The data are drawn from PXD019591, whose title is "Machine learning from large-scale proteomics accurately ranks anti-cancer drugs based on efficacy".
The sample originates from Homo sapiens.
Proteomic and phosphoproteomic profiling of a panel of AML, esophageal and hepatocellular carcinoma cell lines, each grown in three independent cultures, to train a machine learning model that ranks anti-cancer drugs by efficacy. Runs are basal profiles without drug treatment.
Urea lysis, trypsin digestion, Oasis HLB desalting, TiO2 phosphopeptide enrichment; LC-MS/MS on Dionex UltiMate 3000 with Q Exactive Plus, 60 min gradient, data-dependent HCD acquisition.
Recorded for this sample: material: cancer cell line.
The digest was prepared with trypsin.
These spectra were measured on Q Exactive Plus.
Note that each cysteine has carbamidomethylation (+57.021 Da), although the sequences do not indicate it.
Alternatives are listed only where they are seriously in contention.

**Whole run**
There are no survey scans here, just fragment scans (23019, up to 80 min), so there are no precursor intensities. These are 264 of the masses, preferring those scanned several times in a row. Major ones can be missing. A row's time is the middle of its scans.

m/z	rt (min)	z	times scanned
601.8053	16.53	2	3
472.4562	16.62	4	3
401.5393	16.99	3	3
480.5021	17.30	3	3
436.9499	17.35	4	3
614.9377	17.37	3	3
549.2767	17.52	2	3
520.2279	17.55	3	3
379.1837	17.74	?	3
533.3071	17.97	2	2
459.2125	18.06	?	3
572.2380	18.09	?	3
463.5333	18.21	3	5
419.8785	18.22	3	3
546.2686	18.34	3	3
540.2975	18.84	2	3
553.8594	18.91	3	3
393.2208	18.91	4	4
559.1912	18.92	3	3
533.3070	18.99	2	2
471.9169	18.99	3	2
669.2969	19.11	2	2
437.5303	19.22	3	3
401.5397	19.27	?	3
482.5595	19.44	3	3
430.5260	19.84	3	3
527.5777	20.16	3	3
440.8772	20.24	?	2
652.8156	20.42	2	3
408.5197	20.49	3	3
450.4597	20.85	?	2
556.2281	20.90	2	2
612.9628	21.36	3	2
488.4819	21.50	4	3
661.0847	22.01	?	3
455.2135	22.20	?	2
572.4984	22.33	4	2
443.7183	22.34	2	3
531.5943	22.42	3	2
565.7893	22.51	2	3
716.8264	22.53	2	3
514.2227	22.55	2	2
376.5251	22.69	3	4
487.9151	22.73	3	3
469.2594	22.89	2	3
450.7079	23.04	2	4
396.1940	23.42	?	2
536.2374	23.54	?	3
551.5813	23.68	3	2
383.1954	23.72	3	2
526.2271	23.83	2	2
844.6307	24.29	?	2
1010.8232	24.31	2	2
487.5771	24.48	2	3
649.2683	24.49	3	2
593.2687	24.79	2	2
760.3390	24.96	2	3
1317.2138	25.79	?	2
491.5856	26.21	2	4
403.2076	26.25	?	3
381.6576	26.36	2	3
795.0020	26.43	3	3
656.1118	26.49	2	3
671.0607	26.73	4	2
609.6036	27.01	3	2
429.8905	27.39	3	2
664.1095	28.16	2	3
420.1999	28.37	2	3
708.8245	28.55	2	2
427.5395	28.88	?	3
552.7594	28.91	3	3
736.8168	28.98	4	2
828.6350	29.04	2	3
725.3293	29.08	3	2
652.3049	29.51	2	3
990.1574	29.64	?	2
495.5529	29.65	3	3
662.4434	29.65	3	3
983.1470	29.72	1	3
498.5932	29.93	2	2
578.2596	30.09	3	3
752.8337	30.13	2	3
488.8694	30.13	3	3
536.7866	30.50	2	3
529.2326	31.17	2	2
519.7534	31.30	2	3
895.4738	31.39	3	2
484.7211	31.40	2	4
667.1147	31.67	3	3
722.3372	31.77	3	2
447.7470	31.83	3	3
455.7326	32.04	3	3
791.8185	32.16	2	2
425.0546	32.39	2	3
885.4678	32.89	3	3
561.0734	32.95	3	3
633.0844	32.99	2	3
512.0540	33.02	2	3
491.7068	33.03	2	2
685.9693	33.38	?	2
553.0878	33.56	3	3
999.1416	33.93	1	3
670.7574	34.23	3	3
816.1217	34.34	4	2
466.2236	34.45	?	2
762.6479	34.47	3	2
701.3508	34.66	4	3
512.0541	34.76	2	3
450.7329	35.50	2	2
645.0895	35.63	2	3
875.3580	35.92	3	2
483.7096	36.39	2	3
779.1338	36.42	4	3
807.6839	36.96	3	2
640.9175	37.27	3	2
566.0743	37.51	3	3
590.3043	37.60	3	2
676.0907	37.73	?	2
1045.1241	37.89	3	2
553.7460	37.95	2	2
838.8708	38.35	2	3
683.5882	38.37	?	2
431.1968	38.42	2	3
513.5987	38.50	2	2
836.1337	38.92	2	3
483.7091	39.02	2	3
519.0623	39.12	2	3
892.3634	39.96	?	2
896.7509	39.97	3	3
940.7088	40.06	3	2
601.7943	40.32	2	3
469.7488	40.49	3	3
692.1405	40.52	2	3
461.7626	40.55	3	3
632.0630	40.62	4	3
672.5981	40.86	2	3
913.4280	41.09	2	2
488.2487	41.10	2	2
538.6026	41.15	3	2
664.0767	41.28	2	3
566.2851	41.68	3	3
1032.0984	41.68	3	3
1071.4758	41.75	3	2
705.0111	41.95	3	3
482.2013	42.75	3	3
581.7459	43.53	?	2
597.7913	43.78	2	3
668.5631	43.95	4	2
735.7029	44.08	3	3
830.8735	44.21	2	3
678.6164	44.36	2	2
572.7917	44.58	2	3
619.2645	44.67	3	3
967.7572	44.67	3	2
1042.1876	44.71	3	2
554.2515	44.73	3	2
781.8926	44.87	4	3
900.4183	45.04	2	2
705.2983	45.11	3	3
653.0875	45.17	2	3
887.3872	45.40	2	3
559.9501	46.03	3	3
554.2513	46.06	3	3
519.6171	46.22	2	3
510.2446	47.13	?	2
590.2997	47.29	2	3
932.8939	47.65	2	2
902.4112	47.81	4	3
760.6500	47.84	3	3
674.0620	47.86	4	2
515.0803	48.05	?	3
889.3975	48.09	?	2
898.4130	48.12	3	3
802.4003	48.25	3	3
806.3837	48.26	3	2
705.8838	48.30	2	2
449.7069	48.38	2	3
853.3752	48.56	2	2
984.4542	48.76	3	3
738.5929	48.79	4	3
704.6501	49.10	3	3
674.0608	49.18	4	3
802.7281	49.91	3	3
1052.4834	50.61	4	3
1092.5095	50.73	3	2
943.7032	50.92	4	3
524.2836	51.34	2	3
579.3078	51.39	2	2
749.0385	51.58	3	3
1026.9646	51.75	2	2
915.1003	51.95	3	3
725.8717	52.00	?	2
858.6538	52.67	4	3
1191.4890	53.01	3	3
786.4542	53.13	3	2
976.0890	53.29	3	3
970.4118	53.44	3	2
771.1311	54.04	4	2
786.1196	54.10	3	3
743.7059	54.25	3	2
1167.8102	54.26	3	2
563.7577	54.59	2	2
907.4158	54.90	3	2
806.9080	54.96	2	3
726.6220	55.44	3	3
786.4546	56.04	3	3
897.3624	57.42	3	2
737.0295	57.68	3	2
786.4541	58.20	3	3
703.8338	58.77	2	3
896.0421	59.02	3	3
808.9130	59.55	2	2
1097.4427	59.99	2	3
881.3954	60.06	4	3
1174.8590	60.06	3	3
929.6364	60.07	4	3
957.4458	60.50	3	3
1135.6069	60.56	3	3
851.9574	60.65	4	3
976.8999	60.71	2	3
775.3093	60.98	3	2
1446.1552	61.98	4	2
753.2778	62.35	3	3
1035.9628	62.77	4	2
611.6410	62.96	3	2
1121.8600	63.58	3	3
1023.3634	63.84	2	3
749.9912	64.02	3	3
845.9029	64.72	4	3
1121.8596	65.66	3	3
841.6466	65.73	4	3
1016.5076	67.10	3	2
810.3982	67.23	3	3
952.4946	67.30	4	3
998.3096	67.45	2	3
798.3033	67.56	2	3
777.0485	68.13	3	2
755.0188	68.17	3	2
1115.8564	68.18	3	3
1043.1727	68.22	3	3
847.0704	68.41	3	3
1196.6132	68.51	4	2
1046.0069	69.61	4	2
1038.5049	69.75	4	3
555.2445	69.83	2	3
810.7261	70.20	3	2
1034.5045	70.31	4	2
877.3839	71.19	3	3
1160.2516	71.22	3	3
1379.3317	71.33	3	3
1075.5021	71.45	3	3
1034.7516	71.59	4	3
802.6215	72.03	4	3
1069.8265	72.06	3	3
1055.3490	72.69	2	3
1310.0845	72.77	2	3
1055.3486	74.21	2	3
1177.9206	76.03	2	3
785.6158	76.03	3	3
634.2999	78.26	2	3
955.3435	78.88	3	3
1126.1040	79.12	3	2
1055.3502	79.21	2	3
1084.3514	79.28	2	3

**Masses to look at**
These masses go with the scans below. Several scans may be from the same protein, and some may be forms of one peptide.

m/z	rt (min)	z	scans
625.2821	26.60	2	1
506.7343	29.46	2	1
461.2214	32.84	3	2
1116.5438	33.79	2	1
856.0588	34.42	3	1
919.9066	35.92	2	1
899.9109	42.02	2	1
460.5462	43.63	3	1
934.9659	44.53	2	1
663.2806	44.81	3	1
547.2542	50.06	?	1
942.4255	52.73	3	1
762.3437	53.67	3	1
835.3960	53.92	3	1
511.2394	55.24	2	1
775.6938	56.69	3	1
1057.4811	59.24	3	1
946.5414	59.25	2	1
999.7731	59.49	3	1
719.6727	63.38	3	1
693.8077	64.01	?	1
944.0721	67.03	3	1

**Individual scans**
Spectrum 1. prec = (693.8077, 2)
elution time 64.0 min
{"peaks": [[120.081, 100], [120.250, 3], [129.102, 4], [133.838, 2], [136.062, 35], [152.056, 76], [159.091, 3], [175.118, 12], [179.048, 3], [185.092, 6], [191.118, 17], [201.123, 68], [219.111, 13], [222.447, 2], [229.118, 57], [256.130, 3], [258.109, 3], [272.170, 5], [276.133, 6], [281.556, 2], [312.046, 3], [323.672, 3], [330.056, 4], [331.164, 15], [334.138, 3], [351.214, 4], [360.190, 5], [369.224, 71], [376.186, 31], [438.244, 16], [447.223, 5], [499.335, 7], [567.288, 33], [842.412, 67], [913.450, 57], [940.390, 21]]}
Annotation: y1 175.118; y2 272.170; y3 369.224; y7 940.390; b2 229.118; b3 376.186; b4 447.223; y3-18 351.214; y4-98 438.244; y5-98 567.288; y7-98 842.412; y8-98 913.450; a2 201.123; int(FA-28) 191.118; int(FA) 219.111; int(QE) 258.109; int(FQ) 276.133; immonium F 120.081
Rank 1: DLFAFQES[+79.9663]PPR - 99%

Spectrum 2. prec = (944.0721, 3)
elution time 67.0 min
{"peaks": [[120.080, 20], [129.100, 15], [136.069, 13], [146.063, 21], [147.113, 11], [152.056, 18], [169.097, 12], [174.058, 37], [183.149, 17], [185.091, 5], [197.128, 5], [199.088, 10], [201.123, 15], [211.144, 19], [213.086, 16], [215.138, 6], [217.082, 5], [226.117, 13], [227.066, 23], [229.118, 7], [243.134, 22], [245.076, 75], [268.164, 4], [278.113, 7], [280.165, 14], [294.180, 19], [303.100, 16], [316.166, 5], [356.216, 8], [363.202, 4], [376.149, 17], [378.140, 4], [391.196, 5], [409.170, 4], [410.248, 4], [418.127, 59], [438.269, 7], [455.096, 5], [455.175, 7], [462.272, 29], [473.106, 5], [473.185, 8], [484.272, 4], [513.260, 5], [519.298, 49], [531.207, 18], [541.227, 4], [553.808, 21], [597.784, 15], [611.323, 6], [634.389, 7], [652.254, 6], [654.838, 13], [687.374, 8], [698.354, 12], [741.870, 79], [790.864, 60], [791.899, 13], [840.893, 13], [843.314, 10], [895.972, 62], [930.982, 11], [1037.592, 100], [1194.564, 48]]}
Annotation: y1 147.113; y2 294.180; y4 462.272; y6 687.374; y9 1037.592; y9^2+ 519.298; y14^2+ 790.864; b1 174.058; b2 303.100; b3 418.127; b4 531.207; y10-98^2+ 553.808; y11-98^2+ 611.323; y12-98^2+ 654.838; y13-98^2+ 698.354; y14-98^2+ 741.870; b7-98 843.314; a1 146.063; int(PA) 169.097; int(PL-28) 183.149; int(DL-28) 201.123; int(PL) 211.144; int(ED-28) 217.082; int(PQ) 226.117; int(ED-18) 227.066; int(DL) 229.118; int(ED) 245.076; int(PAF) 316.166; int(S[+79.9663]PL) 378.140; int(EDLD) 473.185; int(PLVSS) 484.272; immonium F 120.080
Rank 1: [+42.0106]-MEDLDQS[+79.9663]PLVSSSDS[+79.9663]PPRPQPAFK - 98%

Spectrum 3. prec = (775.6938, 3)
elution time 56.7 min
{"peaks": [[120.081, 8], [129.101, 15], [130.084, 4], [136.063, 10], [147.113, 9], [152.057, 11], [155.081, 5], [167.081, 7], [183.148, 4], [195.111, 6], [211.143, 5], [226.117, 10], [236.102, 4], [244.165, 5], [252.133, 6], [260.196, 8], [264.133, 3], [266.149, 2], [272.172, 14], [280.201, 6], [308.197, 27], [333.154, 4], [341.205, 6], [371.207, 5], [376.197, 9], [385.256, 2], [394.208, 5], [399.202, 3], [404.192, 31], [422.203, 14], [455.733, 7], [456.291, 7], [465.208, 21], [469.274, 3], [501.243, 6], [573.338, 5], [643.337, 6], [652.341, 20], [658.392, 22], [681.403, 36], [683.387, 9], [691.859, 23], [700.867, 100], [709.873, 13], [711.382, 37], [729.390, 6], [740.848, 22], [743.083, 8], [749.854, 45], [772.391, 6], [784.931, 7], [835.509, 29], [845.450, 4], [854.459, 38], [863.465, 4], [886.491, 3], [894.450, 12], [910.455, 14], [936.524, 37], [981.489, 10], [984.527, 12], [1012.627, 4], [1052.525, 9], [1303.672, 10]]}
Annotation: y2 272.172; y3 385.256; y4 456.291; y6 681.403; y6^2+ 341.205; y9 936.524; y15^2+ 749.854; y14-98 1303.672; y14-98^2+ 652.341; y15-98^2+ 700.867; y15-18^2+ 740.848; y18-98^2+ 854.459; y18-18^2+ 894.450; b5-98 422.203; b8-98 729.390; int(PG) 155.081; int(PL-28) 183.148; int(PP) 195.111; int(PL) 211.143; int(PQ) 226.117; int(PPG) 252.133; int(PPA) 266.149; int(PPL) 308.197; int(PPAPPL) 573.338
Rank 1: SS[+79.9663]PPAPPLPPGSGS[+79.9663]PGTPQALPR - 55%; else S[+79.9663]SPPAPPLPPGSGS[+79.9663]PGTPQALPR - 25%; else SS[+79.9663]PPAPPLPPGS[+79.9663]GSPGTPQALPR - 5%; else none of these - 15%

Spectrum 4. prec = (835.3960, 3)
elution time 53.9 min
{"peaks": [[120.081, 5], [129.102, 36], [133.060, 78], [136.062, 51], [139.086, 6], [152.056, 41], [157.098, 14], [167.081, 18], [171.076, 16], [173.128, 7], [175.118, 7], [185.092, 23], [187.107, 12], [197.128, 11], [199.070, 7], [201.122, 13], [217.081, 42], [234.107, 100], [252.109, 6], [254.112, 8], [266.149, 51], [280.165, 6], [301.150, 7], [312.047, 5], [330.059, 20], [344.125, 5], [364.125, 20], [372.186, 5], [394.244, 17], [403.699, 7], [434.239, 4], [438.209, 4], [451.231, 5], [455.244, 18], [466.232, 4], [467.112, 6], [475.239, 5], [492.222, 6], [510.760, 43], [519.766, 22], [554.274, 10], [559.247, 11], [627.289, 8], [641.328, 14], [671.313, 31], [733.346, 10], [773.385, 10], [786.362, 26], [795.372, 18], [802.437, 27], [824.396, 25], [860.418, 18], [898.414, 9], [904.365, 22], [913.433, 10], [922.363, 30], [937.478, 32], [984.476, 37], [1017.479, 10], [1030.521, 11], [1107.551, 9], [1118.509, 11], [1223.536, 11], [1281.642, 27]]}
Annotation: no assignments
Rank 1: not identified

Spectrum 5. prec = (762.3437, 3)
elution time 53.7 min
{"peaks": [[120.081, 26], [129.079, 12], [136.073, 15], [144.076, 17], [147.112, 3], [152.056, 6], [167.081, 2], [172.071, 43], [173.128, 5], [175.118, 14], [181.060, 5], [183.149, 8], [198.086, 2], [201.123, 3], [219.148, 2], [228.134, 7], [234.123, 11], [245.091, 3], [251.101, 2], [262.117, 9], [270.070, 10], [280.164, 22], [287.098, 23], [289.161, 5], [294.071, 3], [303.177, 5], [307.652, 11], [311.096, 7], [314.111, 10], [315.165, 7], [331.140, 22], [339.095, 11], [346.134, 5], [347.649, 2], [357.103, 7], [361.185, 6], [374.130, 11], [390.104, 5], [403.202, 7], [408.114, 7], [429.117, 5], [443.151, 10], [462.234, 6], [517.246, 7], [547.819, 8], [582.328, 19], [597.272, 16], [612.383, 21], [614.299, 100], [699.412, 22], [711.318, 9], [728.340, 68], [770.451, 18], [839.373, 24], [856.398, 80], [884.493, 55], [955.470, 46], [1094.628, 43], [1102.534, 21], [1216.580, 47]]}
Annotation: y1 175.118; y2 289.161; y3 403.202; y4 517.246; y5 614.299; y5^2+ 307.652; y6 728.340; y7 856.398; y8 955.470; y9 1102.534; y10 1216.580; b1 172.071; b2 287.098; b3 374.130; y5-17 597.272; y6-17 711.318; y7-17 839.373; b2-17 270.070; b3-17 357.103; b4-18 443.151; a1 144.076; a3 346.134; int(SI-28) 173.128; int(SI) 201.123; int(IN) 228.134; int(NF-28) 234.123; int(SY) 251.101; int(NF) 262.117; int(SIN) 315.165; int(NFV) 361.185; int(SINF) 462.234; immonium F 120.081; immonium Y 136.073
Rank 1: [+43.0058]-QDSSTGSYSINFVQNPNNNR - 90%

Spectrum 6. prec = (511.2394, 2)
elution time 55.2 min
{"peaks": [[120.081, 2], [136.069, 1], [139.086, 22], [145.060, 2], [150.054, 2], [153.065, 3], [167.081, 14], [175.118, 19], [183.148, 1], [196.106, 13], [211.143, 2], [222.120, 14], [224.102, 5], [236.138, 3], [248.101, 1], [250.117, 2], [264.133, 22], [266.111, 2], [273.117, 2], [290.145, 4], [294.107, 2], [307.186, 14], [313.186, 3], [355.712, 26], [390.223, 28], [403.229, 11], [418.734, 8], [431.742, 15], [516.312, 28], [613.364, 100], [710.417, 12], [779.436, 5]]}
Annotation: y1 175.118; y4 516.312; y5 613.364; y5^2+ 307.186; b2 145.060; y7-98 779.436; y7-98^2+ 390.223; b3-18 224.102
Rank 1: GSPS[+79.9663]PVELR - 90%

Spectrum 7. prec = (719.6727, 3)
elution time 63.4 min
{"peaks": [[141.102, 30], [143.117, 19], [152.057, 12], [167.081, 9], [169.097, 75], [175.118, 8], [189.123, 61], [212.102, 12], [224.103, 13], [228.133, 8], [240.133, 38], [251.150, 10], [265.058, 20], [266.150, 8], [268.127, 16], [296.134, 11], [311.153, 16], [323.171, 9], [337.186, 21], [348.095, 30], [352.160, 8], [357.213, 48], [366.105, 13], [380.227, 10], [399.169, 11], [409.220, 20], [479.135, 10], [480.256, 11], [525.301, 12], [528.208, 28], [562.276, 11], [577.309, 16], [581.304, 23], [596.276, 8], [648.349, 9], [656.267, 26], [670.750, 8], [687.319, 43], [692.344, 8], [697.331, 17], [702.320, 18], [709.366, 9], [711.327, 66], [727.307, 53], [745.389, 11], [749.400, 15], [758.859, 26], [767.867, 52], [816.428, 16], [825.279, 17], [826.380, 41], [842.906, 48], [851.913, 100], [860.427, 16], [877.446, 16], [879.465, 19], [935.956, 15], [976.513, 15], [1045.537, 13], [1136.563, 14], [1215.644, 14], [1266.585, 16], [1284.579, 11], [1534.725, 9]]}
Annotation: y2 189.123; y4 357.213; y6 525.301; b2 265.058; b3 366.105; b7 825.279; y13-18 1215.644; b2-98 167.081; b3-98 268.127; b3-18 348.095; b4-98 399.169; b4-18 479.135; b5-98 528.208; b6-98 656.267; b7-98 727.307; b8-98 826.380; b13-98 1284.579; b14-98^2+ 711.327; b15-98 1534.725; b15-98^2+ 767.867; b17-98^2+ 851.913; b19-98^2+ 935.956; int(PA-28) 141.102; int(PA) 169.097; int(VQ) 228.133; int(APA) 240.133; int(HL) 251.150; int(PAP) 266.150; int(SAH) 296.134; int(PAPA) 337.186; int(SAHL) 409.220
Rank 1: S[+79.9663]PTMEQAVQTASAHLPAPAAV - 99%

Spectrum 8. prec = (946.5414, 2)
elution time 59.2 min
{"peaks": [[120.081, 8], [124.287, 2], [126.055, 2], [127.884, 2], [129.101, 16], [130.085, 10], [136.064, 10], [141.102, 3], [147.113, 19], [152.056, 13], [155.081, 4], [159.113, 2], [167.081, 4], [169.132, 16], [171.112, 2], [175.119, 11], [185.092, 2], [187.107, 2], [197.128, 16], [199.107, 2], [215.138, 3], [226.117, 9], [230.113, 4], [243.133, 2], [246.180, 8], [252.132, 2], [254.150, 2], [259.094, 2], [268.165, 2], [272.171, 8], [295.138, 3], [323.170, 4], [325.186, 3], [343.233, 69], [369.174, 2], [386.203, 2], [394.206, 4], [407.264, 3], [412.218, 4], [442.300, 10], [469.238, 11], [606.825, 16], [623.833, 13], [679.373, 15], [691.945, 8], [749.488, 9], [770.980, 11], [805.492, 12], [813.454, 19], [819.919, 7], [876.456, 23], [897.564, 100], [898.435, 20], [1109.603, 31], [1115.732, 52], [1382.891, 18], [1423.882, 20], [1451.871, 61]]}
Annotation: y1 147.113; y2 246.180; y3 343.233; y4 442.300; y7 749.488; y10 1115.732; y13 1382.891; y13^2+ 691.945; y15^2+ 770.980; y1-18 129.101; y1-17 130.085; y16-98^2+ 805.492; b3-98 254.150; b5-98 412.218; b6-98 469.238; b8-98 679.373; b15-98 1451.871; int(GP) 155.081; int(VP-28) 169.132; int(VP) 197.128; int(AGP) 226.117; int(GPI) 268.165; int(PPIV) 407.264
Rank 1: ALS[+79.9663]SAGPIPIRPPIVPVK - 95%

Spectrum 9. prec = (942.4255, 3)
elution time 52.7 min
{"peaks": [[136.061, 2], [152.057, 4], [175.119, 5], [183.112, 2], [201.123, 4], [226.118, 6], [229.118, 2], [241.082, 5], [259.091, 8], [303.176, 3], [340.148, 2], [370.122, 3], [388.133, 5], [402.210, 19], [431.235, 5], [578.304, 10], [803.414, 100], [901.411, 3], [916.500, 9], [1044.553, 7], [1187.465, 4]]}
Annotation: y1 175.119; y2 303.176; y3 431.235; y4 578.304; y6 803.414; y6^2+ 402.210; y7 916.500; y8 1044.553; b2 229.118; b8 901.411; b3-18 340.148; a2 201.123; int(PQ) 226.118; int(EE-18) 241.082; int(EE) 259.091; int(EEE-18) 370.122; int(EEE) 388.133
Rank 1: EVEEELATSGGQS[+79.9663]PTGEQIPQFQQR - 70%; else EVEEELATS[+79.9663]GGQSPTGEQIPQFQQR - 10%; else EVEEELATSGGQSPT[+79.9663]GEQIPQFQQR - 10%

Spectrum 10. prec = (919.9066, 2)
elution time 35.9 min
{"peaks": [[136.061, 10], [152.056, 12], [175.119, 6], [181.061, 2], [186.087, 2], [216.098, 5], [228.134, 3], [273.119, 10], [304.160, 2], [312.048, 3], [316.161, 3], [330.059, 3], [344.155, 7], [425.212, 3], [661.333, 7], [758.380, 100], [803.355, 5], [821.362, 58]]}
Annotation: y1 175.119; y2 304.160; y5 661.333; y6 758.380; b2 216.098; b3 273.119; b4 344.155; y15-18^2+ 803.355; b5-18 425.212; a4 316.161; int(QG) 186.087; int(GAV) 228.134
Rank 1: SQGAVANANST[+79.9663]PPPYER - 55%; else SQGAVANANS[+79.9663]TPPPYER - 35%

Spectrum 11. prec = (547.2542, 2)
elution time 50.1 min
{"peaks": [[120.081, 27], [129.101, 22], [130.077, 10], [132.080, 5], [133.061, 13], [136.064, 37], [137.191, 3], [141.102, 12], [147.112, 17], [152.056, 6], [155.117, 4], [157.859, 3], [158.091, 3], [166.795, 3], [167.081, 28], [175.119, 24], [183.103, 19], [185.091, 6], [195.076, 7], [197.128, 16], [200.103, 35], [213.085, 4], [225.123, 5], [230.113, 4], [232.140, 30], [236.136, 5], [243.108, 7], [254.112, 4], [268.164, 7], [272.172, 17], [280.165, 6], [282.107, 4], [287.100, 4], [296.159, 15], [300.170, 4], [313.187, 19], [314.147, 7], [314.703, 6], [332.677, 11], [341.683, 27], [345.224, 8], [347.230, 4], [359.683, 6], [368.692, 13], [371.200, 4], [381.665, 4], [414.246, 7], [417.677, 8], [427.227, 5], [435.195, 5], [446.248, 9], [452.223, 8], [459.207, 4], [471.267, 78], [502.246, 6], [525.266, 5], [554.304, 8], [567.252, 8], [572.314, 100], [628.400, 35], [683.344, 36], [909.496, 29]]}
Annotation: y1 175.119; y2 232.140; y3 345.224; y8^2+ 435.195; b2 225.123; b3 296.159; b5 525.266; y1-17 158.091; y4-98 414.246; y5-98 471.267; y5-98^2+ 236.136; y6-98 572.314; a2 197.128; a3 268.164; int(LAQ) 313.187
Rank 1: [-17.0265]-QLAQTGS[+79.9663]LGR - 99%

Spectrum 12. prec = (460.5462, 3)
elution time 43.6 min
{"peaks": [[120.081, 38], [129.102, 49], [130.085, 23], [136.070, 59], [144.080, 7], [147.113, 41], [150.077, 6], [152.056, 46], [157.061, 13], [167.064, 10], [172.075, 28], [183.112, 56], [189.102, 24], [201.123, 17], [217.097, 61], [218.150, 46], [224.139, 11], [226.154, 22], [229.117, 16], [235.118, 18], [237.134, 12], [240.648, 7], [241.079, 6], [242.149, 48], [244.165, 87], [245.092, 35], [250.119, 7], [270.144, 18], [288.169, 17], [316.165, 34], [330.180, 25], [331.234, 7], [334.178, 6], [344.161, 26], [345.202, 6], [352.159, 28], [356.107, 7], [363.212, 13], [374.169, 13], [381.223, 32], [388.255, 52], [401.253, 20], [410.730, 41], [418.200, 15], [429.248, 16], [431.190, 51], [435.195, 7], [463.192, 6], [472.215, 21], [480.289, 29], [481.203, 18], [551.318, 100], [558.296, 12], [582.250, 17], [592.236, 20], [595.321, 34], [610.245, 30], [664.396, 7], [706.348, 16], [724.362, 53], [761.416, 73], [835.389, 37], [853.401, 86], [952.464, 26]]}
Annotation: y1 147.113; y2 244.165; y3 381.223; y4 480.289; y4^2+ 240.648; y5 595.321; y6 724.362; y7 853.401; y8 952.464; y1-18 129.102; y1-17 130.085; y2-18 226.154; y3-18 363.212; y6-18 706.348; y7-18 835.389; y7-18^2+ 418.200; b2-98 183.112; b3-98 330.180; b4-98 429.248; b5-98 558.296; int(DVH) 352.159; int(EDVH) 481.203; immonium F 120.081
Rank 1: IS[+79.9663]FVEEDVHPK - 99%

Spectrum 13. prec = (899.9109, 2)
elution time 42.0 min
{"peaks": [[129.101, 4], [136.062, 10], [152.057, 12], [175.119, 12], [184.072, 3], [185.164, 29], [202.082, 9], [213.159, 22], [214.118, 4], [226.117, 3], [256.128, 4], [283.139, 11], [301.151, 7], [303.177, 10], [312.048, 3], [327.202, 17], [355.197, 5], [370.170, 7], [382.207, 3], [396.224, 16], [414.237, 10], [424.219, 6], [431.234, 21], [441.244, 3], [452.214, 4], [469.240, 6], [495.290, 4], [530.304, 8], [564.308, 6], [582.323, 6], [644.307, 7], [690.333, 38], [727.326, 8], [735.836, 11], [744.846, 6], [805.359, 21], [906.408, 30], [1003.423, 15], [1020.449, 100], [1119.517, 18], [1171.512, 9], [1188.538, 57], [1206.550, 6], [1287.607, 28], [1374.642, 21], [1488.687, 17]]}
Annotation: y1 175.119; y2 303.177; y3 431.234; y4 530.304; y5 690.333; y6 805.359; y7 906.408; y8 1020.449; y9 1119.517; b2 213.159; b3 327.202; b4 414.237; y8-17 1003.423; y10-98 1188.538; y11-98 1287.607; y11-98^2+ 644.307; y12-98 1374.642; y13-98 1488.687; y13-98^2+ 744.846; b4-18 396.224; b5-18 495.290; b6-98 582.323; a2 185.164; int(NS-18) 184.072; int(NS) 202.082; int(VN) 214.118; int(VNS-18) 283.139; int(VNS) 301.151
Rank 1: LVNSVS[+79.9663]VNTDCVQQR - 99%

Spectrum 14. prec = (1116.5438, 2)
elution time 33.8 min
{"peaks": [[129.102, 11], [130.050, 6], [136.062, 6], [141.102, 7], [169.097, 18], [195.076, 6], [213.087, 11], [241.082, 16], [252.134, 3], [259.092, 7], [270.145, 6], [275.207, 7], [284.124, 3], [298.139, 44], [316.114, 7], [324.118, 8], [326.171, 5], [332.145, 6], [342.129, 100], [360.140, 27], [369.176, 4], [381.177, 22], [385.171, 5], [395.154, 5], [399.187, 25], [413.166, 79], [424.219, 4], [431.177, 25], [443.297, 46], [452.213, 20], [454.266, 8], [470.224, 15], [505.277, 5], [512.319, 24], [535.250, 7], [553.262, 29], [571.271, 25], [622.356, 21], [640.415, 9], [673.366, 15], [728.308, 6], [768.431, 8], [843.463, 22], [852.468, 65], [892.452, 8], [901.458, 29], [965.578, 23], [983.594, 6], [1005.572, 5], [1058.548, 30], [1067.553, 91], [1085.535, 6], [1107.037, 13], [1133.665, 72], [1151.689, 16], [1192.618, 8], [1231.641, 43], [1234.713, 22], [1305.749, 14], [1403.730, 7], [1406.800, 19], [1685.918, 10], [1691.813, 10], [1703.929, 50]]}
Annotation: y2 275.207; y4 443.297; y11 1231.641; y13 1403.730; y17^2+ 901.458; b1 130.050; b2 259.092; b3 360.140; b4 431.177; b7 728.308; y1-18 129.102; y5-98 512.319; y6-98 640.415; y9-98 965.578; y11-98 1133.665; y12-98 1234.713; y13-98 1305.749; y14-98 1406.800; y15-98^2+ 768.431; y17-98 1703.929; y17-98^2+ 852.468; y17-18^2+ 892.452; b2-18 241.082; b3-18 342.129; b4-18 413.166; b17-98 1691.813; a3 332.145; precursor-98^2+ 1067.553; int(AP-28) 141.102; int(AP) 169.097; int(TAP-18) 252.134; int(TAP) 270.145; int(PAE) 298.139; int(PVE) 326.171; int(APAE) 369.176; int(ETAP) 399.187; int(PVEK) 454.266; int(PAETA) 470.224; int(PAETAT) 571.271; int(PAPVEK) 622.356
Rank 1: [+42.0106]-SETAPAETATPAPVEKS[+79.9663]PAKK - 99%

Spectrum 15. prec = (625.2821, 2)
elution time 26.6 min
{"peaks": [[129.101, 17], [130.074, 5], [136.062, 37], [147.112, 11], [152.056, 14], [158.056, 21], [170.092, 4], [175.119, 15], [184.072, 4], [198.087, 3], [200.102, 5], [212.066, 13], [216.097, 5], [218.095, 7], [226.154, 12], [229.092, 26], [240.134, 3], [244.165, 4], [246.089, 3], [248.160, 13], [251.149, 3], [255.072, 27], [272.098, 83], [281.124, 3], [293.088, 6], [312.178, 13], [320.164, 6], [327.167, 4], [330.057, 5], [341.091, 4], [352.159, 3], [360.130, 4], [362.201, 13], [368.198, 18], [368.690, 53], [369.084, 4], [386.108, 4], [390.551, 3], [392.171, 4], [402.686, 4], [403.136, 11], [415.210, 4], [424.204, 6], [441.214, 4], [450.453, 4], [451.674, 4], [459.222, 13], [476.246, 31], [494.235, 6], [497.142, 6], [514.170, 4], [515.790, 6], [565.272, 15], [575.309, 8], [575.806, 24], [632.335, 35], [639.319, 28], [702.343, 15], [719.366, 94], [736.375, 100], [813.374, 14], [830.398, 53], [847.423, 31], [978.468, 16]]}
Annotation: y1 147.112; y2 248.160; y3 362.201; y4 476.246; y5 575.309; y6 632.335; y7 719.366; y8 847.423; y9 978.468; b1 158.056; b2 272.098; b3 403.136; y1-18 129.101; y4-17 459.222; y7-17 702.343; y8-17 830.398; y8-18^2+ 415.210; b2-17 255.072; b3-17 386.108; b4-17 514.170; int(QS-18) 198.087; int(QS) 216.097; int(NM-28) 218.095; int(NN) 229.092; int(NM) 246.089
Rank 1: [+43.0058]-NNMQSGVNNTK - 75%; else none of these - 25%

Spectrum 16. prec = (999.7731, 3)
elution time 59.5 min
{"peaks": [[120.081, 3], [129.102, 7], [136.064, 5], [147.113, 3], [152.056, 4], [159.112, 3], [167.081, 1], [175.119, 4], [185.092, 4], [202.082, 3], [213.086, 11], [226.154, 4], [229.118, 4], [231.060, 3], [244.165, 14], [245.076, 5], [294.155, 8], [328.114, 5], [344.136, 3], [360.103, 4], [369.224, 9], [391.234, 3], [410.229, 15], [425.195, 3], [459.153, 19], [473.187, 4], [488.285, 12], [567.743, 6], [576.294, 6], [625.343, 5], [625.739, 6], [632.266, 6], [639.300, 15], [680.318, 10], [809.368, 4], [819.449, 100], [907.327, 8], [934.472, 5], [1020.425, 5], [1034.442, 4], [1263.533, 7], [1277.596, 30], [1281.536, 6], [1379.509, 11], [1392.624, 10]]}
Annotation: y1 147.113; y2 244.165; y3 391.234; y4 488.285; y5 625.343; y7 819.449; y7^2+ 410.229; y8 934.472; y11 1277.596; y11^2+ 639.300; y12 1392.624; b3 294.155; b4 425.195; b8 907.327; b9 1020.425; b11^2+ 625.739; b12 1379.509; y2-18 226.154; b7-98 680.318; b12-98 1281.536; a2 129.102; int(DP-28) 185.092; int(DP) 213.086; int(VE) 229.118; int(DD) 231.060; int(DE) 245.076; int(DPD) 328.114; int(DDE) 360.103; int(DPDM) 459.153; int(ELDD) 473.187; int(PPHPF) 576.294; immonium F 120.081
Rank 1: VGHMS[+79.9663]SVELDDELLDPDMDPPHPFPK - 55%; else VGHMSS[+79.9663]VELDDELLDPDMDPPHPFPK - 45%

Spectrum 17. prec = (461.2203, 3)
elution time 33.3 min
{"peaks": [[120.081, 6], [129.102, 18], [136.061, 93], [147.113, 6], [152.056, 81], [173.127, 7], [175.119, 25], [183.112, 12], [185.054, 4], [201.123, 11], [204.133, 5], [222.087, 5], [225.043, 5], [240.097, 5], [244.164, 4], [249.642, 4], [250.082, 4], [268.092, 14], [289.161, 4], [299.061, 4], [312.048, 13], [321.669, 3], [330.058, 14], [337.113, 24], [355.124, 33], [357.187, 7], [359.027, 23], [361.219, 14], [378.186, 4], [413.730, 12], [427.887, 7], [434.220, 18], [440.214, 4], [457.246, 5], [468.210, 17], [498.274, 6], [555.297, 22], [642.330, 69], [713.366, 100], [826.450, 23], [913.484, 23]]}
Annotation: y1 175.119; y3 361.219; y4 498.274; y4^2+ 249.642; y5 555.297; y6 642.330; y6^2+ 321.669; y7 713.366; y7^2+ 357.187; y8 826.450; y8^2+ 413.730; y9 913.484; y9^2+ 457.246; b2 201.123; b2-18 183.112; a2 173.127
Rank 1: LSS[+79.9663]TSLASGHSVR - 55%; else LS[+79.9663]STSLASGHSVR - 40%

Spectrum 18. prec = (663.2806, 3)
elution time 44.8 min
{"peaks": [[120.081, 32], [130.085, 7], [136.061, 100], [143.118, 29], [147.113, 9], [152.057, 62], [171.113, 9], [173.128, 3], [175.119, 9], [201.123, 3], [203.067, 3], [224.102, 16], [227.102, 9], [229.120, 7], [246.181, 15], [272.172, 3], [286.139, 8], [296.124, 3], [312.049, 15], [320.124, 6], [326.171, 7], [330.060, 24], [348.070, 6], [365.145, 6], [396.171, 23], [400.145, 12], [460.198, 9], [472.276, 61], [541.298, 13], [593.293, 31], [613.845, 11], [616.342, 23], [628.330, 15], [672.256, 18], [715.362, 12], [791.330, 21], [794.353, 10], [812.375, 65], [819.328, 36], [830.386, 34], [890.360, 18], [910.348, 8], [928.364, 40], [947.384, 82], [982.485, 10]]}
Annotation: y1 147.113; y2 246.181; y4 472.276; y8 928.364; b3 400.145; b7 672.256; b8 819.328; b9 890.360; b10 947.384; y1-17 130.085; y5-98 541.298; y6-98 628.330; y7-98 715.362; y8-98 830.386; y8-18 910.348; a8 791.330; int(GI-28) 143.118; int(GI) 171.113; int(ID-28) 201.123; int(DS) 203.067; int(PE) 227.102; int(ID) 229.120; int(GID) 286.139; int(PEV) 326.171; immonium F 120.081
Rank 1: MMHGGTGFAGIDSSS[+79.9663]PEVK - 95%

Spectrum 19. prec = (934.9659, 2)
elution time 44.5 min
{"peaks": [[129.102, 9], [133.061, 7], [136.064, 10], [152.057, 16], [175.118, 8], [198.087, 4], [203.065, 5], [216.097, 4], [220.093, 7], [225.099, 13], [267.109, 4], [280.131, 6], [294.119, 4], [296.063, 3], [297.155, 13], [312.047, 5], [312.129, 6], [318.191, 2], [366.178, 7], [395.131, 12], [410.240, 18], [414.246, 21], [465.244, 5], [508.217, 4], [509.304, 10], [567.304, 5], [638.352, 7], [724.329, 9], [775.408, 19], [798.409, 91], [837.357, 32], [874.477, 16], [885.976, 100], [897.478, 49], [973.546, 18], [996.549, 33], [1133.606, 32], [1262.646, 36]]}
Annotation: y1 175.118; y4 414.246; y8 798.409; y9 897.478; y10 996.549; y11 1133.606; y11^2+ 567.304; y12 1262.646; b2 296.063; b3 395.131; b4 508.217; b2-98 198.087; b3-98 297.155; b4-98 410.240; b5-98 509.304; b6-98 638.352; b7-98 775.408; b8-98 874.477; b9-98 973.546; precursor-98^2+ 885.976; int(EH) 267.109; int(VEH) 366.178; int(VEHV) 465.244
Rank 1: S[+79.9663]QVLVEHVVPASEPAAR - 99%

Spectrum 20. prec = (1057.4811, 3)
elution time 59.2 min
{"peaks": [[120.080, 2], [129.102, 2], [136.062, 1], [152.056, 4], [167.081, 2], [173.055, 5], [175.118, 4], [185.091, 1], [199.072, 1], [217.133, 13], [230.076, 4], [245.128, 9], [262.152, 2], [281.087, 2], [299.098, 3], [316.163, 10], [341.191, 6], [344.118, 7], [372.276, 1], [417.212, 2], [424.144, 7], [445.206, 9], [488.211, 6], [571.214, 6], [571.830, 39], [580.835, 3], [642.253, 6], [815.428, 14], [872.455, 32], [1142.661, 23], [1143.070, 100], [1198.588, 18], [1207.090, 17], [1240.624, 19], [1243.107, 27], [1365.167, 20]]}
Annotation: y1 175.118; y10 1240.624; b2 173.055; b3 230.076; b4 344.118; y3-98 341.191; y10-98^2+ 571.830; y14-98^2+ 815.428; y15-98^2+ 872.455; y20-98^2+ 1143.070; y22-98^2+ 1243.107; y24-98^2+ 1365.167; b5-17 424.144; b6-17 571.214; b7-17 642.253; int(PS-18) 167.081; int(PS) 185.091; int(PF-28) 217.133; int(PF) 245.128; int(PFA) 316.163; int(PFAE) 445.206; int(PFQD) 488.211; immonium F 120.080
Rank 1: DGGNPFAEPSELDNPFQDPAVIQHRPS[+79.9663]R - 90%

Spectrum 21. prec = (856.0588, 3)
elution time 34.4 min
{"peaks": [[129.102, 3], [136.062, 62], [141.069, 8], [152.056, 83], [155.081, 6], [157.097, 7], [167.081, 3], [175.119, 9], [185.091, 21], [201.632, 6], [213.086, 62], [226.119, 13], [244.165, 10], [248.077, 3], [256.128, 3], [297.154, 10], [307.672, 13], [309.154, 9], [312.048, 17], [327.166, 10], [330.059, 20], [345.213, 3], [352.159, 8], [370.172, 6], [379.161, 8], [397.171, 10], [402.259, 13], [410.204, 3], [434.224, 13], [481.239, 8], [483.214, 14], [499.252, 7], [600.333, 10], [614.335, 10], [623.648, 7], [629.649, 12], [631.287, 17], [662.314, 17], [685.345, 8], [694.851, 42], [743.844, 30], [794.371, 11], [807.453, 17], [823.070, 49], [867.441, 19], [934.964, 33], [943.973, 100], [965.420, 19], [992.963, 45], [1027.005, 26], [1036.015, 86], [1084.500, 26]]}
Annotation: y1 175.119; y3 402.259; y3^2+ 201.632; y5 614.335; y5^2+ 307.672; y8 965.420; y8^2+ 483.214; y11^2+ 631.287; y14^2+ 743.844; y15^2+ 794.371; y20^2+ 992.963; y8-98 867.441; y8-98^2+ 434.224; y14-98^2+ 694.851; y20-98^2+ 943.973; y22-98^2+ 1036.015; int(PG) 155.081; int(PS-28) 157.097; int(PS-18) 167.081; int(PS) 185.091; int(PD) 213.086; int(QP) 226.119; int(TPG) 256.128; int(PAQ) 297.154; int(PGAT) 327.166; int(PDPS) 397.171; int(PSPGA) 410.204; int(PAQPS) 481.239; int(PGATAT) 499.252
Rank 1: GGAPDPSPGATATPGAPAQPSS[+79.9663]PDARR - 70%; else GGAPDPSPGATATPGAPAQPS[+79.9663]SPDARR - 20%

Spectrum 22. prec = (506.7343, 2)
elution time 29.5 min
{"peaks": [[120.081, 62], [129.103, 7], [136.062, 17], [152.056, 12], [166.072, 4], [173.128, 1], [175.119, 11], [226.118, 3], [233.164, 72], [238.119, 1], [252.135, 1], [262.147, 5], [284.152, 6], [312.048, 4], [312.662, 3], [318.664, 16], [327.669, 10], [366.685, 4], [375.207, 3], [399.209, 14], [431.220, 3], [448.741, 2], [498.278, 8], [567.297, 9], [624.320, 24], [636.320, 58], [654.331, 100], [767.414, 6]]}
Annotation: y1 175.119; y2 262.147; y3 399.209; y4 498.278; y5-98 567.297; y5-98^2+ 284.152; y6-98 654.331; y6-98^2+ 327.669; y7-98 767.414; a2 233.164; immonium F 120.081
Rank 1: FISS[+79.9663]VHSR - 98%

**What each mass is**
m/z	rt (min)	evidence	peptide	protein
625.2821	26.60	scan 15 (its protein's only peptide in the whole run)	[+43.0058]-NNMQSGVNNTK (uncertain)	NDUFS4, if the peptide is right (rests on one peptide)
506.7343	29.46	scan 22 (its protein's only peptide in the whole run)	FISS[+79.9663]VHSR	TASL (rests on one peptide)
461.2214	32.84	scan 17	LSS[+79.9663]TSLASGHSVR (site uncertain)	PRKD2
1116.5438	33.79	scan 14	[+42.0106]-SETAPAETATPAPVEKS[+79.9663]PAKK	H1-5
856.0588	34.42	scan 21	GGAPDPSPGATATPGAPAQPSS[+79.9663]PDARR (site uncertain)	ZBTB7A
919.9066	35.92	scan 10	SQGAVANANST[+79.9663]PPPYER (site uncertain)	RBM14
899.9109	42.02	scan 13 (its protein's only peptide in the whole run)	LVNSVS[+79.9663]VNTDCVQQR	N4BP2 (rests on one peptide)
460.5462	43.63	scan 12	IS[+79.9663]FVEEDVHPK	AHCTF1
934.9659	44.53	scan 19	S[+79.9663]QVLVEHVVPASEPAAR	NKD2
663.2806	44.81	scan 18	MMHGGTGFAGIDSSS[+79.9663]PEVK	PCBP1
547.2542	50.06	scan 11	[-17.0265]-QLAQTGS[+79.9663]LGR	SH3BP1
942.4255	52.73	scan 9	EVEEELATSGGQS[+79.9663]PTGEQIPQFQQR (site uncertain)	MACF1
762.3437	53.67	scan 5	[+43.0058]-QDSSTGSYSINFVQNPNNNR	TTC1
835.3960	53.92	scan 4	unknown	-
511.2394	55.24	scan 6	GSPS[+79.9663]PVELR	HDAC5
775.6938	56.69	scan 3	SS[+79.9663]PPAPPLPPGSGS[+79.9663]PGTPQALPR (site uncertain)	SH3BP1
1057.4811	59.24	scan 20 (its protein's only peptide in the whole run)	DGGNPFAEPSELDNPFQDPAVIQHRPS[+79.9663]R	SCAMP3 (rests on one peptide)
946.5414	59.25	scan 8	ALS[+79.9663]SAGPIPIRPPIVPVK	MTSS2
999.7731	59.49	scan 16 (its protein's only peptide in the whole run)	VGHMS[+79.9663]SVELDDELLDPDMDPPHPFPK (site uncertain)	CLCN7 (rests on one peptide)
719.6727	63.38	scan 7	S[+79.9663]PTMEQAVQTASAHLPAPAAV	LSM14A
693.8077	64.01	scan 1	DLFAFQES[+79.9663]PPR	NEK4
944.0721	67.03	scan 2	[+42.0106]-MEDLDQS[+79.9663]PLVSSSDS[+79.9663]PPRPQPAFK	RTN4

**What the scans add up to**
- Scans 3 and 11: 2 peptides of SH3 domain-binding protein 1 (SH3BP1, Q9Y3L3). These scans cover residues 11-20 and 585-607 of its 701 residues.